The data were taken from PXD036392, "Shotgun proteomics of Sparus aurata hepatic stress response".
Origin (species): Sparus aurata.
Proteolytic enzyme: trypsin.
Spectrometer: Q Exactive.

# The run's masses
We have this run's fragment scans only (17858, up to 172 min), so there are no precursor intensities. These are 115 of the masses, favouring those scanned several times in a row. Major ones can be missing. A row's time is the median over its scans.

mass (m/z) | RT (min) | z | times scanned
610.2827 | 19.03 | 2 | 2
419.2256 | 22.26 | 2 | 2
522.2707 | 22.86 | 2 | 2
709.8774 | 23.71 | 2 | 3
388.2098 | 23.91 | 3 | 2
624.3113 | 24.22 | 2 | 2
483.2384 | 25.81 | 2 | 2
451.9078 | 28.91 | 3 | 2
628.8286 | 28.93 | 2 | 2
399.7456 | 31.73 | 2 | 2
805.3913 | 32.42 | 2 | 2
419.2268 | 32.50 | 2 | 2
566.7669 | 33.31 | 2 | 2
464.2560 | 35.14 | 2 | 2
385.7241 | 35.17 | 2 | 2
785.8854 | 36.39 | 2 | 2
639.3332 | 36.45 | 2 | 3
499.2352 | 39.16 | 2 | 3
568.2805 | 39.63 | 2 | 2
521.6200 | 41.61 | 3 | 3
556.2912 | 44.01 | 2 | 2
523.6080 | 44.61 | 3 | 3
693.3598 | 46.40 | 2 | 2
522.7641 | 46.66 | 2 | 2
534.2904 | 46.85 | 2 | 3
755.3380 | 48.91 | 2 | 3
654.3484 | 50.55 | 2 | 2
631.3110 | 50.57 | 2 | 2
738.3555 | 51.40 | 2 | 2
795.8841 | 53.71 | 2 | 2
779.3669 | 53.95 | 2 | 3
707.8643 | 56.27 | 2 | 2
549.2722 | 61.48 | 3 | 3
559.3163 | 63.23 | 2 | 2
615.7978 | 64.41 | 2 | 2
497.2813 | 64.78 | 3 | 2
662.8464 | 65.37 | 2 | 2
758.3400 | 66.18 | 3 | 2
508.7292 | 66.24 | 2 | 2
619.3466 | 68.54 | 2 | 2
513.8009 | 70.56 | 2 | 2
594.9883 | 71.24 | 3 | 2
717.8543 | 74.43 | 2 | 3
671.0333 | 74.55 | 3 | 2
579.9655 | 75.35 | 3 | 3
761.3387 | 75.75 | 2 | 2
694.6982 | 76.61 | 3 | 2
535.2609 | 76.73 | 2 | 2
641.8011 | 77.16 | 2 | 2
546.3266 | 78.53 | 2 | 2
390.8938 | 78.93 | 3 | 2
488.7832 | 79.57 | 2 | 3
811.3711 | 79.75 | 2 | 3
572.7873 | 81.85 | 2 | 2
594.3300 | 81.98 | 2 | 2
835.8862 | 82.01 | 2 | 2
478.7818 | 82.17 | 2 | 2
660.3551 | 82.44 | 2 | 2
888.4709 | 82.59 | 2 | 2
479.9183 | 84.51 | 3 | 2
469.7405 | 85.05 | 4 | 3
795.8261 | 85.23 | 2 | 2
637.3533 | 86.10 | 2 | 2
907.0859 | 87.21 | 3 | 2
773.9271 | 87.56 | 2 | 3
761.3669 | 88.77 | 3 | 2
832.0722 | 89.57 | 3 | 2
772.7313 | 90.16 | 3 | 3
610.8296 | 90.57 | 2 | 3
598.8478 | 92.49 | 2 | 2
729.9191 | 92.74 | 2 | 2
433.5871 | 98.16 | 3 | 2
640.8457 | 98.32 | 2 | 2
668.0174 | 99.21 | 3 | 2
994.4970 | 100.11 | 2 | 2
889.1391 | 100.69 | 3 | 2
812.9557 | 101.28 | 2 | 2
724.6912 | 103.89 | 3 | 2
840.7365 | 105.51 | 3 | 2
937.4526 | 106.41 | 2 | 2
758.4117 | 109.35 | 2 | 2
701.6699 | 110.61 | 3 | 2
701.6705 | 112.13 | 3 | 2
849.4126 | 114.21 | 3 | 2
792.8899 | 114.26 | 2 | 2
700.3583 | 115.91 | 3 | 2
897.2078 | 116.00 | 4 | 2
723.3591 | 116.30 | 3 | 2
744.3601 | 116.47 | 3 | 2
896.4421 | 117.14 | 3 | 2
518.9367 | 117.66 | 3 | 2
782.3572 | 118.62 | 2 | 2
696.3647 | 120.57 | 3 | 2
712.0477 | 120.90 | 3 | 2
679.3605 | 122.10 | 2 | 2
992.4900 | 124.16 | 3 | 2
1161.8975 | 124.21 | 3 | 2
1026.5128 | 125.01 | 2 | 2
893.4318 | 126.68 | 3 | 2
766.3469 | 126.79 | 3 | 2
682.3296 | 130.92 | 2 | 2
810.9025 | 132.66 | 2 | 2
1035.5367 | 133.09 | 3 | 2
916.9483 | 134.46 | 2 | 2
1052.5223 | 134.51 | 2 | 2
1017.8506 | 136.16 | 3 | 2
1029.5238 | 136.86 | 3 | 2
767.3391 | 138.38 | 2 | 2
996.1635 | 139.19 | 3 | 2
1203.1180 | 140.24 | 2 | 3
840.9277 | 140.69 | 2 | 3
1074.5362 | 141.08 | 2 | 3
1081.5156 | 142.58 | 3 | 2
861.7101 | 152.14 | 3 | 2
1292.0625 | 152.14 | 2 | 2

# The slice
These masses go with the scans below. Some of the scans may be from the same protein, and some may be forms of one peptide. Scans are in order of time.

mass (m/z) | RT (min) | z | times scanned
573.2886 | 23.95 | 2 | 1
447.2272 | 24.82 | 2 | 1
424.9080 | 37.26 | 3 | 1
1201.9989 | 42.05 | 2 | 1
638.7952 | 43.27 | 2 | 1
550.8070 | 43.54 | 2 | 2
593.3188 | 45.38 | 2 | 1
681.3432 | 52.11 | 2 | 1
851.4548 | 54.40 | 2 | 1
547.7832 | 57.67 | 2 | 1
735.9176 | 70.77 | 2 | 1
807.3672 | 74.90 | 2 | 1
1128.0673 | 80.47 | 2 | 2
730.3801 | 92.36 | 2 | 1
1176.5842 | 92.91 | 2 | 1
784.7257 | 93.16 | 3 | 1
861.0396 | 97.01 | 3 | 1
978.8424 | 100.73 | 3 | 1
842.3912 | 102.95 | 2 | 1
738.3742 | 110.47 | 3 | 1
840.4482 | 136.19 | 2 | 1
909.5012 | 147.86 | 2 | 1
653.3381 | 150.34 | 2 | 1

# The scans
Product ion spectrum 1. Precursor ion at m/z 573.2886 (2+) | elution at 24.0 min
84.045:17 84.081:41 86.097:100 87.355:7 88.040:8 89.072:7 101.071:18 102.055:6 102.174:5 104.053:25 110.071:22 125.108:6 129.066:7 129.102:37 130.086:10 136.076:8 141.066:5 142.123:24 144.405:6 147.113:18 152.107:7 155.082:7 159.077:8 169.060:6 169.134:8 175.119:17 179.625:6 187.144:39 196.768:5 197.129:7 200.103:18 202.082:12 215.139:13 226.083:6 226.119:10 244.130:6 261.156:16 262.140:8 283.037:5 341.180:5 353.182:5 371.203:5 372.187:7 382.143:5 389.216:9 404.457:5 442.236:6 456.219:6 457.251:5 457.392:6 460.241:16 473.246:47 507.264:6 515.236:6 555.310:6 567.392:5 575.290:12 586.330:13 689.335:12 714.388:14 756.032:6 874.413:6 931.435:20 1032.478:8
Sequence: LTGGQNWQNK (prob. 0.99)
Assigned peaks:
m/z 84.045: imm Q-NH3
m/z 84.081: imm K-NH3
m/z 86.097: imm L/I
m/z 101.071: imm Q
m/z 129.102: y1-H2O
m/z 130.086: y1-NH3
m/z 147.113: y1
m/z 187.144: a2
m/z 197.129: b2-H2O
m/z 215.139: b2
m/z 244.130: y2-NH3
m/z 261.156: y2
m/z 371.203: y3-H2O
m/z 372.187: y3-NH3
m/z 389.216: y3
m/z 575.290: y4
m/z 689.335: y5
m/z 874.413: y7
m/z 931.435: y8
m/z 1032.478: y9

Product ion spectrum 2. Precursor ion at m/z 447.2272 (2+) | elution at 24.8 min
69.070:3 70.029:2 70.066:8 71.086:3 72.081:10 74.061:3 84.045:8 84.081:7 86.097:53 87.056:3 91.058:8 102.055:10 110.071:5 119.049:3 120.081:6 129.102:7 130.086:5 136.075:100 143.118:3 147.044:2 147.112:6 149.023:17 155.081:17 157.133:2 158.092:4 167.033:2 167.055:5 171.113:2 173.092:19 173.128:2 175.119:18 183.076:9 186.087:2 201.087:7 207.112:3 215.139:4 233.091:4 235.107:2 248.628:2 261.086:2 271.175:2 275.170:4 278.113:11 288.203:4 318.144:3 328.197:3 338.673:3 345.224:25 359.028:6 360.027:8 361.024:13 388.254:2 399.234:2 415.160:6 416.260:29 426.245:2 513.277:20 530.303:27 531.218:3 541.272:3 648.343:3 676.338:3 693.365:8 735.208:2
Sequence: EAYNAGIR (prob. 0.99)
Assigned peaks:
m/z 84.045: imm E-H2O
m/z 86.097: imm L/I
m/z 87.056: imm N
m/z 102.055: a1
m/z 136.075: imm Y
m/z 143.118: int(GI-CO)
m/z 158.092: y1-NH3
m/z 171.113: int(GI)
m/z 173.092: a2
m/z 175.119: y1
m/z 183.076: b2-H2O
m/z 186.087: int(NA)
m/z 201.087: b2
m/z 207.112: int(AY-CO)
m/z 235.107: int(AY)
m/z 271.175: y2-NH3
m/z 278.113: int(YN)
m/z 288.203: y2
m/z 328.197: y3-NH3
m/z 338.673: y6-NH3(2+)
m/z 345.224: y3
m/z 399.234: y4-NH3
m/z 416.260: y4
m/z 513.277: y5-NH3
m/z 530.303: y5
m/z 531.218: b5-H2O
m/z 676.338: y6-NH3
m/z 693.365: y6

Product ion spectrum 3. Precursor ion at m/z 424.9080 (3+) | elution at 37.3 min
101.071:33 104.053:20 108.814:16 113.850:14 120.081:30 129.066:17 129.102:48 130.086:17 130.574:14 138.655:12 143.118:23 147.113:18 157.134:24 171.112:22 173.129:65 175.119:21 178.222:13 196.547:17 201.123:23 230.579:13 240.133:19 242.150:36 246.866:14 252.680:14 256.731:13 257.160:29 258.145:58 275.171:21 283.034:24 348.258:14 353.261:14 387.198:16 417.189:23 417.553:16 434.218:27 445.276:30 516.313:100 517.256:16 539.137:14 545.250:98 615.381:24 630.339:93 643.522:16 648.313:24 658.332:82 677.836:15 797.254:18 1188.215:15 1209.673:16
Sequence: MREQLVAGLQK (prob. 0.99)
Assigned peaks:
m/z 101.071: imm Q
m/z 104.053: imm M
m/z 129.102: y1-H2O
m/z 130.086: y1-NH3
m/z 147.113: y1
m/z 242.150: int(AGL)
m/z 257.160: y2-H2O
m/z 258.145: y2-NH3
m/z 275.171: y2
m/z 417.189: b3
m/z 445.276: y4
m/z 516.313: y5
m/z 517.256: a4
m/z 545.250: b4
m/z 615.381: y6
m/z 630.339: a5
m/z 658.332: b5

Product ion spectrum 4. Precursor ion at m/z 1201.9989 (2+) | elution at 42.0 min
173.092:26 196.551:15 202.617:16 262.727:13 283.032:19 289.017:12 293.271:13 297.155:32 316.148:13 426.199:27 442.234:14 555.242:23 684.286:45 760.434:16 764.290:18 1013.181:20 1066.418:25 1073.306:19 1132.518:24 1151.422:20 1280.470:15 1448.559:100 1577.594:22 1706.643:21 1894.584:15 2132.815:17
Sequence: TAVPAQEEEPAEEEEEEDEDK (prob. 0.90)
Assigned peaks:
m/z 173.092: b2
m/z 297.155: int(PAQ)
m/z 426.199: int(PAQE)
m/z 555.242: int(PAQEE)
m/z 684.286: int(PAQEEE)
m/z 764.290: y6
m/z 1066.418: y18(2+)
m/z 1151.422: y9
m/z 1280.470: y10
m/z 1448.559: y12
m/z 1577.594: y13
m/z 1706.643: y14

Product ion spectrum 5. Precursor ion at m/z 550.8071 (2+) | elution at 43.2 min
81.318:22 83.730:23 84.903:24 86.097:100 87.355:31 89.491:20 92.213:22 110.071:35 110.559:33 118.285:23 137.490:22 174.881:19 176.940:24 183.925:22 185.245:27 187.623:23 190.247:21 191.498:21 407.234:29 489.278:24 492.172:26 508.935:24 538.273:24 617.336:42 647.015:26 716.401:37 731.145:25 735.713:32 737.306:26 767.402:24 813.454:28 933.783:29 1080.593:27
Sequence: LSSPVQINSR (prob. 0.90)
Assigned peaks:
m/z 86.097: imm L/I
m/z 407.234: y7(2+)
m/z 489.278: y4
m/z 617.336: y5
m/z 716.401: y6
m/z 813.454: y7

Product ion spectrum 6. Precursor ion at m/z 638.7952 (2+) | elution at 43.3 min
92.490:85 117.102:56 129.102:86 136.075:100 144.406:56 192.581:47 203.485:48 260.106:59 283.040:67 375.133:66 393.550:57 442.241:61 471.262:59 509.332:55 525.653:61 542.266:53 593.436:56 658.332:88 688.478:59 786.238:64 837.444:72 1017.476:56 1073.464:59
Sequence: VC[Carbamidomethyl]DLMAHMATK (prob. 0.90)
Assigned peaks:
m/z 129.102: y1-H2O
m/z 260.106: b2
m/z 375.133: b3
m/z 658.332: y6
m/z 1017.476: y9

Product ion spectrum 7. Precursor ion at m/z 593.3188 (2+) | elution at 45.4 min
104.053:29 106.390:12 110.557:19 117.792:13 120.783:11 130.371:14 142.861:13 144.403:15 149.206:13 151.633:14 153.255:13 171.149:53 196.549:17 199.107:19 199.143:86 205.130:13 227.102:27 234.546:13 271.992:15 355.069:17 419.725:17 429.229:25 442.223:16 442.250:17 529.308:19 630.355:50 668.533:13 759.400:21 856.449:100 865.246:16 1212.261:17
Sequence: VVMPETAPVSR (prob. 0.99)
Assigned peaks:
m/z 104.053: imm M
m/z 171.149: a2
m/z 199.107: int(PE-CO)
m/z 199.143: b2
m/z 227.102: int(PE)
m/z 419.725: y8-H2O(2+)
m/z 529.308: y5
m/z 630.355: y6
m/z 759.400: y7
m/z 856.449: y8

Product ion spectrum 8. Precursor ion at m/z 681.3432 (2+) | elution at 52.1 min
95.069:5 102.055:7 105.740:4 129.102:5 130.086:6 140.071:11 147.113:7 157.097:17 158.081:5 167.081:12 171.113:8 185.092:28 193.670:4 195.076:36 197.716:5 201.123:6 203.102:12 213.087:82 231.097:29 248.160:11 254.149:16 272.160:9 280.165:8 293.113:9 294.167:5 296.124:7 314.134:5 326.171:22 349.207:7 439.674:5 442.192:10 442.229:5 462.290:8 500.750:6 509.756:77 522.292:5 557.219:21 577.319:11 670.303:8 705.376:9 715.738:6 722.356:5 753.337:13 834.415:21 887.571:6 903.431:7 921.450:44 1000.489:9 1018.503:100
Sequence: ETLPSEQDLTTK (prob. 0.99)
Assigned peaks:
m/z 102.055: a1
m/z 129.102: y1-H2O
m/z 130.086: y1-NH3
m/z 147.113: y1
m/z 157.097: int(PS-CO)
m/z 167.081: int(PS-H2O)
m/z 185.092: int(PS)
m/z 203.102: a2
m/z 213.087: b2-H2O
m/z 231.097: b2
m/z 248.160: y2
m/z 296.124: int(PSE-H2O)
m/z 314.134: int(PSE)
m/z 326.171: b3-H2O
m/z 349.207: y3
m/z 442.192: int(PSEQ)
m/z 462.290: y4
m/z 500.750: y9-H2O(2+)
m/z 509.756: y9(2+)
m/z 557.219: int(PSEQD)
m/z 577.319: y5
m/z 670.303: int(PSEQDL)
m/z 705.376: y6
m/z 834.415: y7
m/z 921.450: y8
m/z 1000.489: y9-H2O
m/z 1018.503: y9

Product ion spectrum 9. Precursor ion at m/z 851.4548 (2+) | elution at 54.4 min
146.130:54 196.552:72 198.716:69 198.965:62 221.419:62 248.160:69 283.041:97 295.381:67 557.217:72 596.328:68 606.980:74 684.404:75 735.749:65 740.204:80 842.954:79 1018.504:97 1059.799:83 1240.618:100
Sequence: ALRETLPSEQDLTTK (prob. 0.60)
Assigned peaks:
m/z 248.160: y2
m/z 557.217: int(PSEQD)
m/z 684.404: b6
m/z 842.954: precursor-NH3(2+)
m/z 1018.504: y9
m/z 1240.618: b11

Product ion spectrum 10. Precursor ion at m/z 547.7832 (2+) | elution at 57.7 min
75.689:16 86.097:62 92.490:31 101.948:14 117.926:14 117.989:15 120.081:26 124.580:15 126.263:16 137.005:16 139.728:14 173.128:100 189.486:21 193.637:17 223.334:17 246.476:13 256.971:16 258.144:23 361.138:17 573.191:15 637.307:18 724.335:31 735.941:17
Sequence: SIGLSNFNSR (prob. 0.90)
Assigned peaks:
m/z 86.097: imm L/I
m/z 120.081: imm F
m/z 173.128: a2
m/z 258.144: b3
m/z 637.307: y5
m/z 724.335: y6

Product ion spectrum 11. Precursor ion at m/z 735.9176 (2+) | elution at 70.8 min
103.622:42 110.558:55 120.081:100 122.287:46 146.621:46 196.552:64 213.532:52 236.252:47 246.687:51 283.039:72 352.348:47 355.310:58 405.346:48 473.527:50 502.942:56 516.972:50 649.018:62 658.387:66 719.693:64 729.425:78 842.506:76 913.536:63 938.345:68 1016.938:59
Sequence: LTNGTAALASPVLSR (prob. 0.90)
Assigned peaks:
m/z 658.387: y6
m/z 729.425: y7
m/z 842.506: y8
m/z 913.536: y9

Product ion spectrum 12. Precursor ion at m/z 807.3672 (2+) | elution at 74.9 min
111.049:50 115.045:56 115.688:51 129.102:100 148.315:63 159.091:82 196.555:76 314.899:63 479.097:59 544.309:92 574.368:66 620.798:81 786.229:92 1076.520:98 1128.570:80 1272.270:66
Sequence: KMMM[Oxidation]VMQEERER (prob. 0.15) / KMMMVM[Oxidation]QEERER (prob. 0.15) / KMM[Oxidation]MVMQEERER (prob. 0.15) / KM[Oxidation]MMVMQEERER (prob. 0.15)
Localization is not certain.
Assigned peaks for the first candidate:
m/z 1076.520: y8

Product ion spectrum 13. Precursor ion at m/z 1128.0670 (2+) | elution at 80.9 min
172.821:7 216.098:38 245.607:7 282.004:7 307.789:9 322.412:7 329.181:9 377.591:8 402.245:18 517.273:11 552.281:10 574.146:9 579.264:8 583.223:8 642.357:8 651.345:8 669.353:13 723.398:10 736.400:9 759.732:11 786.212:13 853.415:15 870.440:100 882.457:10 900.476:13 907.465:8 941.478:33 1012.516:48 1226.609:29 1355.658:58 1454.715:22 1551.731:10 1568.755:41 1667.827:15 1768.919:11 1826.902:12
Sequence: SQLTGTVNVEVDAAPQQDLNR (prob. 0.99)
Assigned peaks:
m/z 216.098: b2
m/z 329.181: b3
m/z 402.245: y3
m/z 517.273: y4
m/z 669.353: b7-H2O
m/z 853.415: y7-NH3
m/z 870.440: y7
m/z 882.457: b9-H2O
m/z 900.476: b9
m/z 941.478: y8
m/z 1012.516: y9
m/z 1226.609: y11
m/z 1355.658: y12
m/z 1454.715: y13
m/z 1551.731: y14-NH3
m/z 1568.755: y14
m/z 1667.827: y15

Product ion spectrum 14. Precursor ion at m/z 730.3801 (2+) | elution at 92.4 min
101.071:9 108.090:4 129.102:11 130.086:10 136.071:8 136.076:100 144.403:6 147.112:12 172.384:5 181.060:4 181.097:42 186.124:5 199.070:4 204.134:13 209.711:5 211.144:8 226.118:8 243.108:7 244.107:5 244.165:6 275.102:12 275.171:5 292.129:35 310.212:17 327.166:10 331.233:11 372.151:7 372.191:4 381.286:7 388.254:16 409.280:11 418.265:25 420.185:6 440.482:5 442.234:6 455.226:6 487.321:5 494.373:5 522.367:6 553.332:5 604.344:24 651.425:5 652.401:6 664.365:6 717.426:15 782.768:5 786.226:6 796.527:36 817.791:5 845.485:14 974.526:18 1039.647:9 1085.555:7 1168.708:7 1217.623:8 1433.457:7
Sequence: GSVNQEQLWSALK (prob. 0.99)
Assigned peaks:
m/z 101.071: imm Q
m/z 129.102: y1-H2O
m/z 130.086: y1-NH3
m/z 147.112: y1
m/z 226.118: b3-H2O
m/z 331.233: y3
m/z 372.151: int(NQE)
m/z 418.265: y4
m/z 604.344: y5
m/z 717.426: y6
m/z 845.485: y7
m/z 974.526: y8
m/z 1085.555: y9-NH3
Likely interfering peptide: YQQSGVPLVVLAGK/2 at m/z 729.92, with y2 204.134, y3 275.171, b2 292.129, y4 388.254, b3 420.185, y5 487.321, y8 796.527, y11 1039.647

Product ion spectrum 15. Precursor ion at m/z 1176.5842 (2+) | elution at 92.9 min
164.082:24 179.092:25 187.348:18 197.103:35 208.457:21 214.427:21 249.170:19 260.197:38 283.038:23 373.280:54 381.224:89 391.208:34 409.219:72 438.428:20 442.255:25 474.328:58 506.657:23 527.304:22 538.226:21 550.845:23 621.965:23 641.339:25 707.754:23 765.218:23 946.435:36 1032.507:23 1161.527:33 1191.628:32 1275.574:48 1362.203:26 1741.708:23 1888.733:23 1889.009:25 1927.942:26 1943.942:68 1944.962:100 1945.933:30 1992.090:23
Sequence: AISHPYYNSQNFNNDITLLK (prob. 0.90)
Assigned peaks:
m/z 260.197: y2
m/z 373.280: y3
m/z 381.224: a4
m/z 391.208: b4-H2O
m/z 409.219: b4
m/z 474.328: y4
m/z 538.226: int(PYYN)
m/z 946.435: b8
m/z 1161.527: b10
m/z 1191.628: y10
m/z 1275.574: b11
m/z 1943.942: y16

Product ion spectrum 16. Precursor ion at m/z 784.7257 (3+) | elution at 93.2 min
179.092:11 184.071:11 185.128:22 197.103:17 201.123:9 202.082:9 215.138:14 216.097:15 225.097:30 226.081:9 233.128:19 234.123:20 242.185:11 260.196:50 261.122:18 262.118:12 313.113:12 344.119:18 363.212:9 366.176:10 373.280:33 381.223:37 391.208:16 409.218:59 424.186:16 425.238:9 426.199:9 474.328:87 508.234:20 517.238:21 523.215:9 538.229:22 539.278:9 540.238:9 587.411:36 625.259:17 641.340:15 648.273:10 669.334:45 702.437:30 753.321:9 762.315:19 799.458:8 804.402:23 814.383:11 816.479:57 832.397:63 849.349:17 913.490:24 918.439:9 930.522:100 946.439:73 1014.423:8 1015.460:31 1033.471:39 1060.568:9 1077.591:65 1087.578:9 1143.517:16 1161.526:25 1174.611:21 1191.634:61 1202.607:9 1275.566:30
The same neutral mass as scan 15, in a different charge state and at about the same time. The peaks in common include scan 15's b4, b8, b10, b11, y2, y3, y4 and y10.
Sequence: AISHPYYNSQNFNNDITLLK (prob. 0.99)
Assigned peaks:
m/z 184.071: int(NS-H2O)
m/z 185.128: b2
m/z 197.103: int(SH-CO)
m/z 201.123: int(IS)
m/z 202.082: int(NS)
m/z 215.138: int(IT)
m/z 216.097: int(SQ)
m/z 225.097: int(SH)
m/z 233.128: int(PY-CO)
m/z 234.123: int(NF-CO)
m/z 242.185: y2-H2O
m/z 260.196: y2
m/z 261.122: int(PY)
m/z 262.118: int(NF)
m/z 344.119: int(NND)
m/z 373.280: y3
m/z 381.223: a4
m/z 391.208: b4-H2O
m/z 409.218: b4
m/z 424.186: int(PYY)
m/z 474.328: y4
m/z 508.234: b9-H2O(2+)
m/z 517.238: b9(2+)
m/z 538.229: int(PYYN)
m/z 587.411: y5
m/z 625.259: int(PYYNS)
m/z 641.340: a6
m/z 669.334: b6
m/z 702.437: y6
m/z 753.321: int(PYYNSQ)
m/z 799.458: y7-NH3
m/z 804.402: a7
m/z 814.383: b7-H2O
m/z 816.479: y7
m/z 832.397: b7
m/z 913.490: y8-NH3
m/z 918.439: a8
m/z 930.522: y8
m/z 946.439: b8
m/z 1015.460: b9-H2O
m/z 1033.471: b9
m/z 1060.568: y9-NH3
m/z 1077.591: y9
m/z 1143.517: b10-H2O
m/z 1161.526: b10
m/z 1174.611: y10-NH3
m/z 1191.634: y10
m/z 1275.566: b11

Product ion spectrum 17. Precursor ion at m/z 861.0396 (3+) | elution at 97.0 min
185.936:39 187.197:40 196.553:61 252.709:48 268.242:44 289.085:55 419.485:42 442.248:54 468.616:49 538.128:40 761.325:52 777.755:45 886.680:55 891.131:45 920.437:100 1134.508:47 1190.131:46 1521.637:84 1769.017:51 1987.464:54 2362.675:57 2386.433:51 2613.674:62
Sequence: [Acetyl]-MDTTQAQLEPEDEMSSQQEVSR (prob. 0.60)
Assigned peaks:
m/z 289.085: b2
m/z 761.325: y13(2+)
m/z 920.437: y8
m/z 1521.637: y13

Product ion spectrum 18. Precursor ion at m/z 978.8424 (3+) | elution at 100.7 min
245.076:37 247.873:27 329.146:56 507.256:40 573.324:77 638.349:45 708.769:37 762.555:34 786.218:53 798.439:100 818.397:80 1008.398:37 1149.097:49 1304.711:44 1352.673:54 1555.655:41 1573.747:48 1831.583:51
Sequence: PSGSPVIFAGGQAYAVQGQHAIPQPDLTK (prob. 0.60)
Assigned peaks:
m/z 329.146: b4
m/z 507.256: b6-H2O
m/z 573.324: y5
m/z 638.349: b7
m/z 798.439: y7
m/z 1149.097: y22(2+)
m/z 1304.711: y12

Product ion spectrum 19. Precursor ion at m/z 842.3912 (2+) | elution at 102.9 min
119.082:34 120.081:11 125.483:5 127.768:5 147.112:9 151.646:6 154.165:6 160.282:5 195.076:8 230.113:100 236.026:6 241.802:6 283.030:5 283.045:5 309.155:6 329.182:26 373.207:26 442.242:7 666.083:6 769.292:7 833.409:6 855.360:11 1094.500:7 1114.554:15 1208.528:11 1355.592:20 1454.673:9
Sequence: TQVFN[Deamidated]DFSELEPEK (prob. 0.55)
Assigned peaks:
m/z 120.081: imm F
m/z 147.112: y1
m/z 230.113: b2
m/z 329.182: b3
m/z 373.207: y3
m/z 1208.528: y10
m/z 1355.592: y11
m/z 1454.673: y12

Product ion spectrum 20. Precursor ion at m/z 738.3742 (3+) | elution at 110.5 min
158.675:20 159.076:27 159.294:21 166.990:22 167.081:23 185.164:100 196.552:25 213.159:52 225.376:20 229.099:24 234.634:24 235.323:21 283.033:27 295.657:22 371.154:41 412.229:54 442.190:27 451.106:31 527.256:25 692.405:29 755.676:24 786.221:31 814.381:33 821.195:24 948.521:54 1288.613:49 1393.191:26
Sequence: VIISAPSADAPMFVMGVN[Deamidated]HQK (prob. 0.90)
Assigned peaks:
m/z 185.164: a2
m/z 213.159: b2
m/z 371.154: int(PSAD)
m/z 412.229: y3
m/z 442.190: int(PSADA)
m/z 527.256: y4
m/z 814.381: y7
m/z 1288.613: y11

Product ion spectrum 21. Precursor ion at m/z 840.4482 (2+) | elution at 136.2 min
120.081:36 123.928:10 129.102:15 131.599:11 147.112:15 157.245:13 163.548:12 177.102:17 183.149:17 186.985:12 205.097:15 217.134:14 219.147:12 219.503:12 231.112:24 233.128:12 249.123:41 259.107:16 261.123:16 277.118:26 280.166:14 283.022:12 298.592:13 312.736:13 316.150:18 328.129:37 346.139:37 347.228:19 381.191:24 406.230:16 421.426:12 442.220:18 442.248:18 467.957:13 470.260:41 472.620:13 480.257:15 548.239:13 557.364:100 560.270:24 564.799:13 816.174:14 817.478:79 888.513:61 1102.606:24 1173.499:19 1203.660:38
Sequence: EFSITDVAPYPISLK (prob. 0.99)
Assigned peaks:
m/z 120.081: imm F
m/z 129.102: y1-H2O
m/z 147.112: y1
m/z 233.128: int(PY-CO)
m/z 249.123: a2
m/z 259.107: b2-H2O
m/z 261.123: int(PY)
m/z 277.118: b2
m/z 316.150: int(TDV)
m/z 346.139: b3-H2O
m/z 347.228: y3
m/z 557.364: y5
m/z 560.270: b5-H2O
m/z 817.478: y7
m/z 888.513: y8
m/z 1102.606: y10
m/z 1203.660: y11

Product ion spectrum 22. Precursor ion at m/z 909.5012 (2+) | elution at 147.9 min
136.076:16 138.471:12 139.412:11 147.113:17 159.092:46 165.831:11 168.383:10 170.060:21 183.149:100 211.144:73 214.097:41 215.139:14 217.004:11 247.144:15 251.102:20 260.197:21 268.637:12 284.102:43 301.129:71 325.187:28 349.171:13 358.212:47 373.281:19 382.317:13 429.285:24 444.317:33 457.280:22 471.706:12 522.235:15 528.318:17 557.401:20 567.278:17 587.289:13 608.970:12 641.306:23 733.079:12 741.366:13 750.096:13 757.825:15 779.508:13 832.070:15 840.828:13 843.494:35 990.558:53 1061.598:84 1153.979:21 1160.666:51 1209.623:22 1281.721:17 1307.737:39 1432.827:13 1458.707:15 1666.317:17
Sequence: WNPIFVAFGNDIALIK (prob. 0.99)
Assigned peaks:
m/z 147.113: y1
m/z 159.092: imm W
m/z 183.149: int(PI-CO)
m/z 211.144: int(PI)
m/z 247.144: int(FV)
m/z 260.197: y2
m/z 284.102: b2-NH3
m/z 301.129: b2
m/z 325.187: int(NPI)
m/z 358.212: int(PIF)
m/z 373.281: y3
m/z 444.317: y4
m/z 457.280: int(PIFV)
m/z 528.318: int(PIFVA)
m/z 557.401: y5
m/z 641.306: b5-NH3
m/z 843.494: y8
m/z 990.558: y9
m/z 1061.598: y10
m/z 1160.666: y11
m/z 1307.737: y12

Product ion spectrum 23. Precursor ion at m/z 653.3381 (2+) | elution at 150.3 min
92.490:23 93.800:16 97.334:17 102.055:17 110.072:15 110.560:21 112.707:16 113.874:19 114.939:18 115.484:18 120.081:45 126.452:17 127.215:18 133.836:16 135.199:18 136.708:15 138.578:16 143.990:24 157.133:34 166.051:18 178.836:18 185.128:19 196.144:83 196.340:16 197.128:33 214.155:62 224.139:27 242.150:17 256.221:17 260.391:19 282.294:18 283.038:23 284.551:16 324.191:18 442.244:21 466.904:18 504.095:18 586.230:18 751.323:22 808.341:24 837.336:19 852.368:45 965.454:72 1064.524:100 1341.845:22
Sequence: no confident match

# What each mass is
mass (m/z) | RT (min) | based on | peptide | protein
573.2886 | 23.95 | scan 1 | LTGGQNWQNK | si:ch211-200p22.4
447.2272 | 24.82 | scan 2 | EAYNAGIR | Betaine--homocysteine S-methyltransferase 1-like (A0A671UZA2)
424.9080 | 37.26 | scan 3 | MREQLVAGLQK | GOT2
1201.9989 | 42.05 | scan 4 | TAVPAQEEEPAEEEEEEDEDK | EIF4G1
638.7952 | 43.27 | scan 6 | VC[Carbamidomethyl]DLMAHMATK | GAPDH
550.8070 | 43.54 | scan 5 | LSSPVQINSR | CHTRI
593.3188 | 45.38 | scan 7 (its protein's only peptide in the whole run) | VVMPETAPVSR | srr (rests on one peptide)
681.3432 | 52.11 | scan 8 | ETLPSEQDLTTK | PSMA1
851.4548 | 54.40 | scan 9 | ALRETLPSEQDLTTK (uncertain) | PSMA1, if the peptide is right
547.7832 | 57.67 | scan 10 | SIGLSNFNSR | AKR1A1
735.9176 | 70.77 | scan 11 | LTNGTAALASPVLSR | dbn1
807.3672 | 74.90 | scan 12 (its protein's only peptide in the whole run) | KMMM[Oxidation]VMQEERER (only a guess) | otoa, if the peptide is right (rests on one peptide)
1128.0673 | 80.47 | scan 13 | SQLTGTVNVEVDAAPQQDLNR | krt94 (or a close relative)
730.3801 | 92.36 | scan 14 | GSVNQEQLWSALK | allantoinase (A0A671VRV0)
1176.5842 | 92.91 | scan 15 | AISHPYYNSQNFNNDITLLK | CHTRI
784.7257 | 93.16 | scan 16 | AISHPYYNSQNFNNDITLLK | CHTRI
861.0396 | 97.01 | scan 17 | [Acetyl]-MDTTQAQLEPEDEMSSQQEVSR (uncertain) | C-type lectin domain family 4 member M-like (A0A671U6R0), if the peptide is right
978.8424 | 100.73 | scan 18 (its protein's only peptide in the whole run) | PSGSPVIFAGGQAYAVQGQHAIPQPDLTK (uncertain) | Poly(rC) binding protein 2 (A0A671WDK8), if the peptide is right (rests on one peptide)
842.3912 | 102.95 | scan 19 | TQVFN[Deamidated]DFSELEPEK (uncertain) | PYGL, if the peptide is right
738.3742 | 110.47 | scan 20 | VIISAPSADAPMFVMGVN[Deamidated]HQK | GAPDH
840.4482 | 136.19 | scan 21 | EFSITDVAPYPISLK | HSPA4
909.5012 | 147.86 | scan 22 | WNPIFVAFGNDIALIK | ela3l
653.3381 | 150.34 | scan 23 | not assigned | -

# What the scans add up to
- Scans 5, 15 and 16: 2 peptides of chymotrypsin (CHTRI, Q0GYP6). These scans cover residues 105-134 of its 261 residues.
- Scans 6 and 20: 2 peptides of Glyceraldehyde-3-phosphate dehydrogenase (GAPDH, A0A671WIK2). These scans cover residues 117-137 and 322-332 of its 333 residues.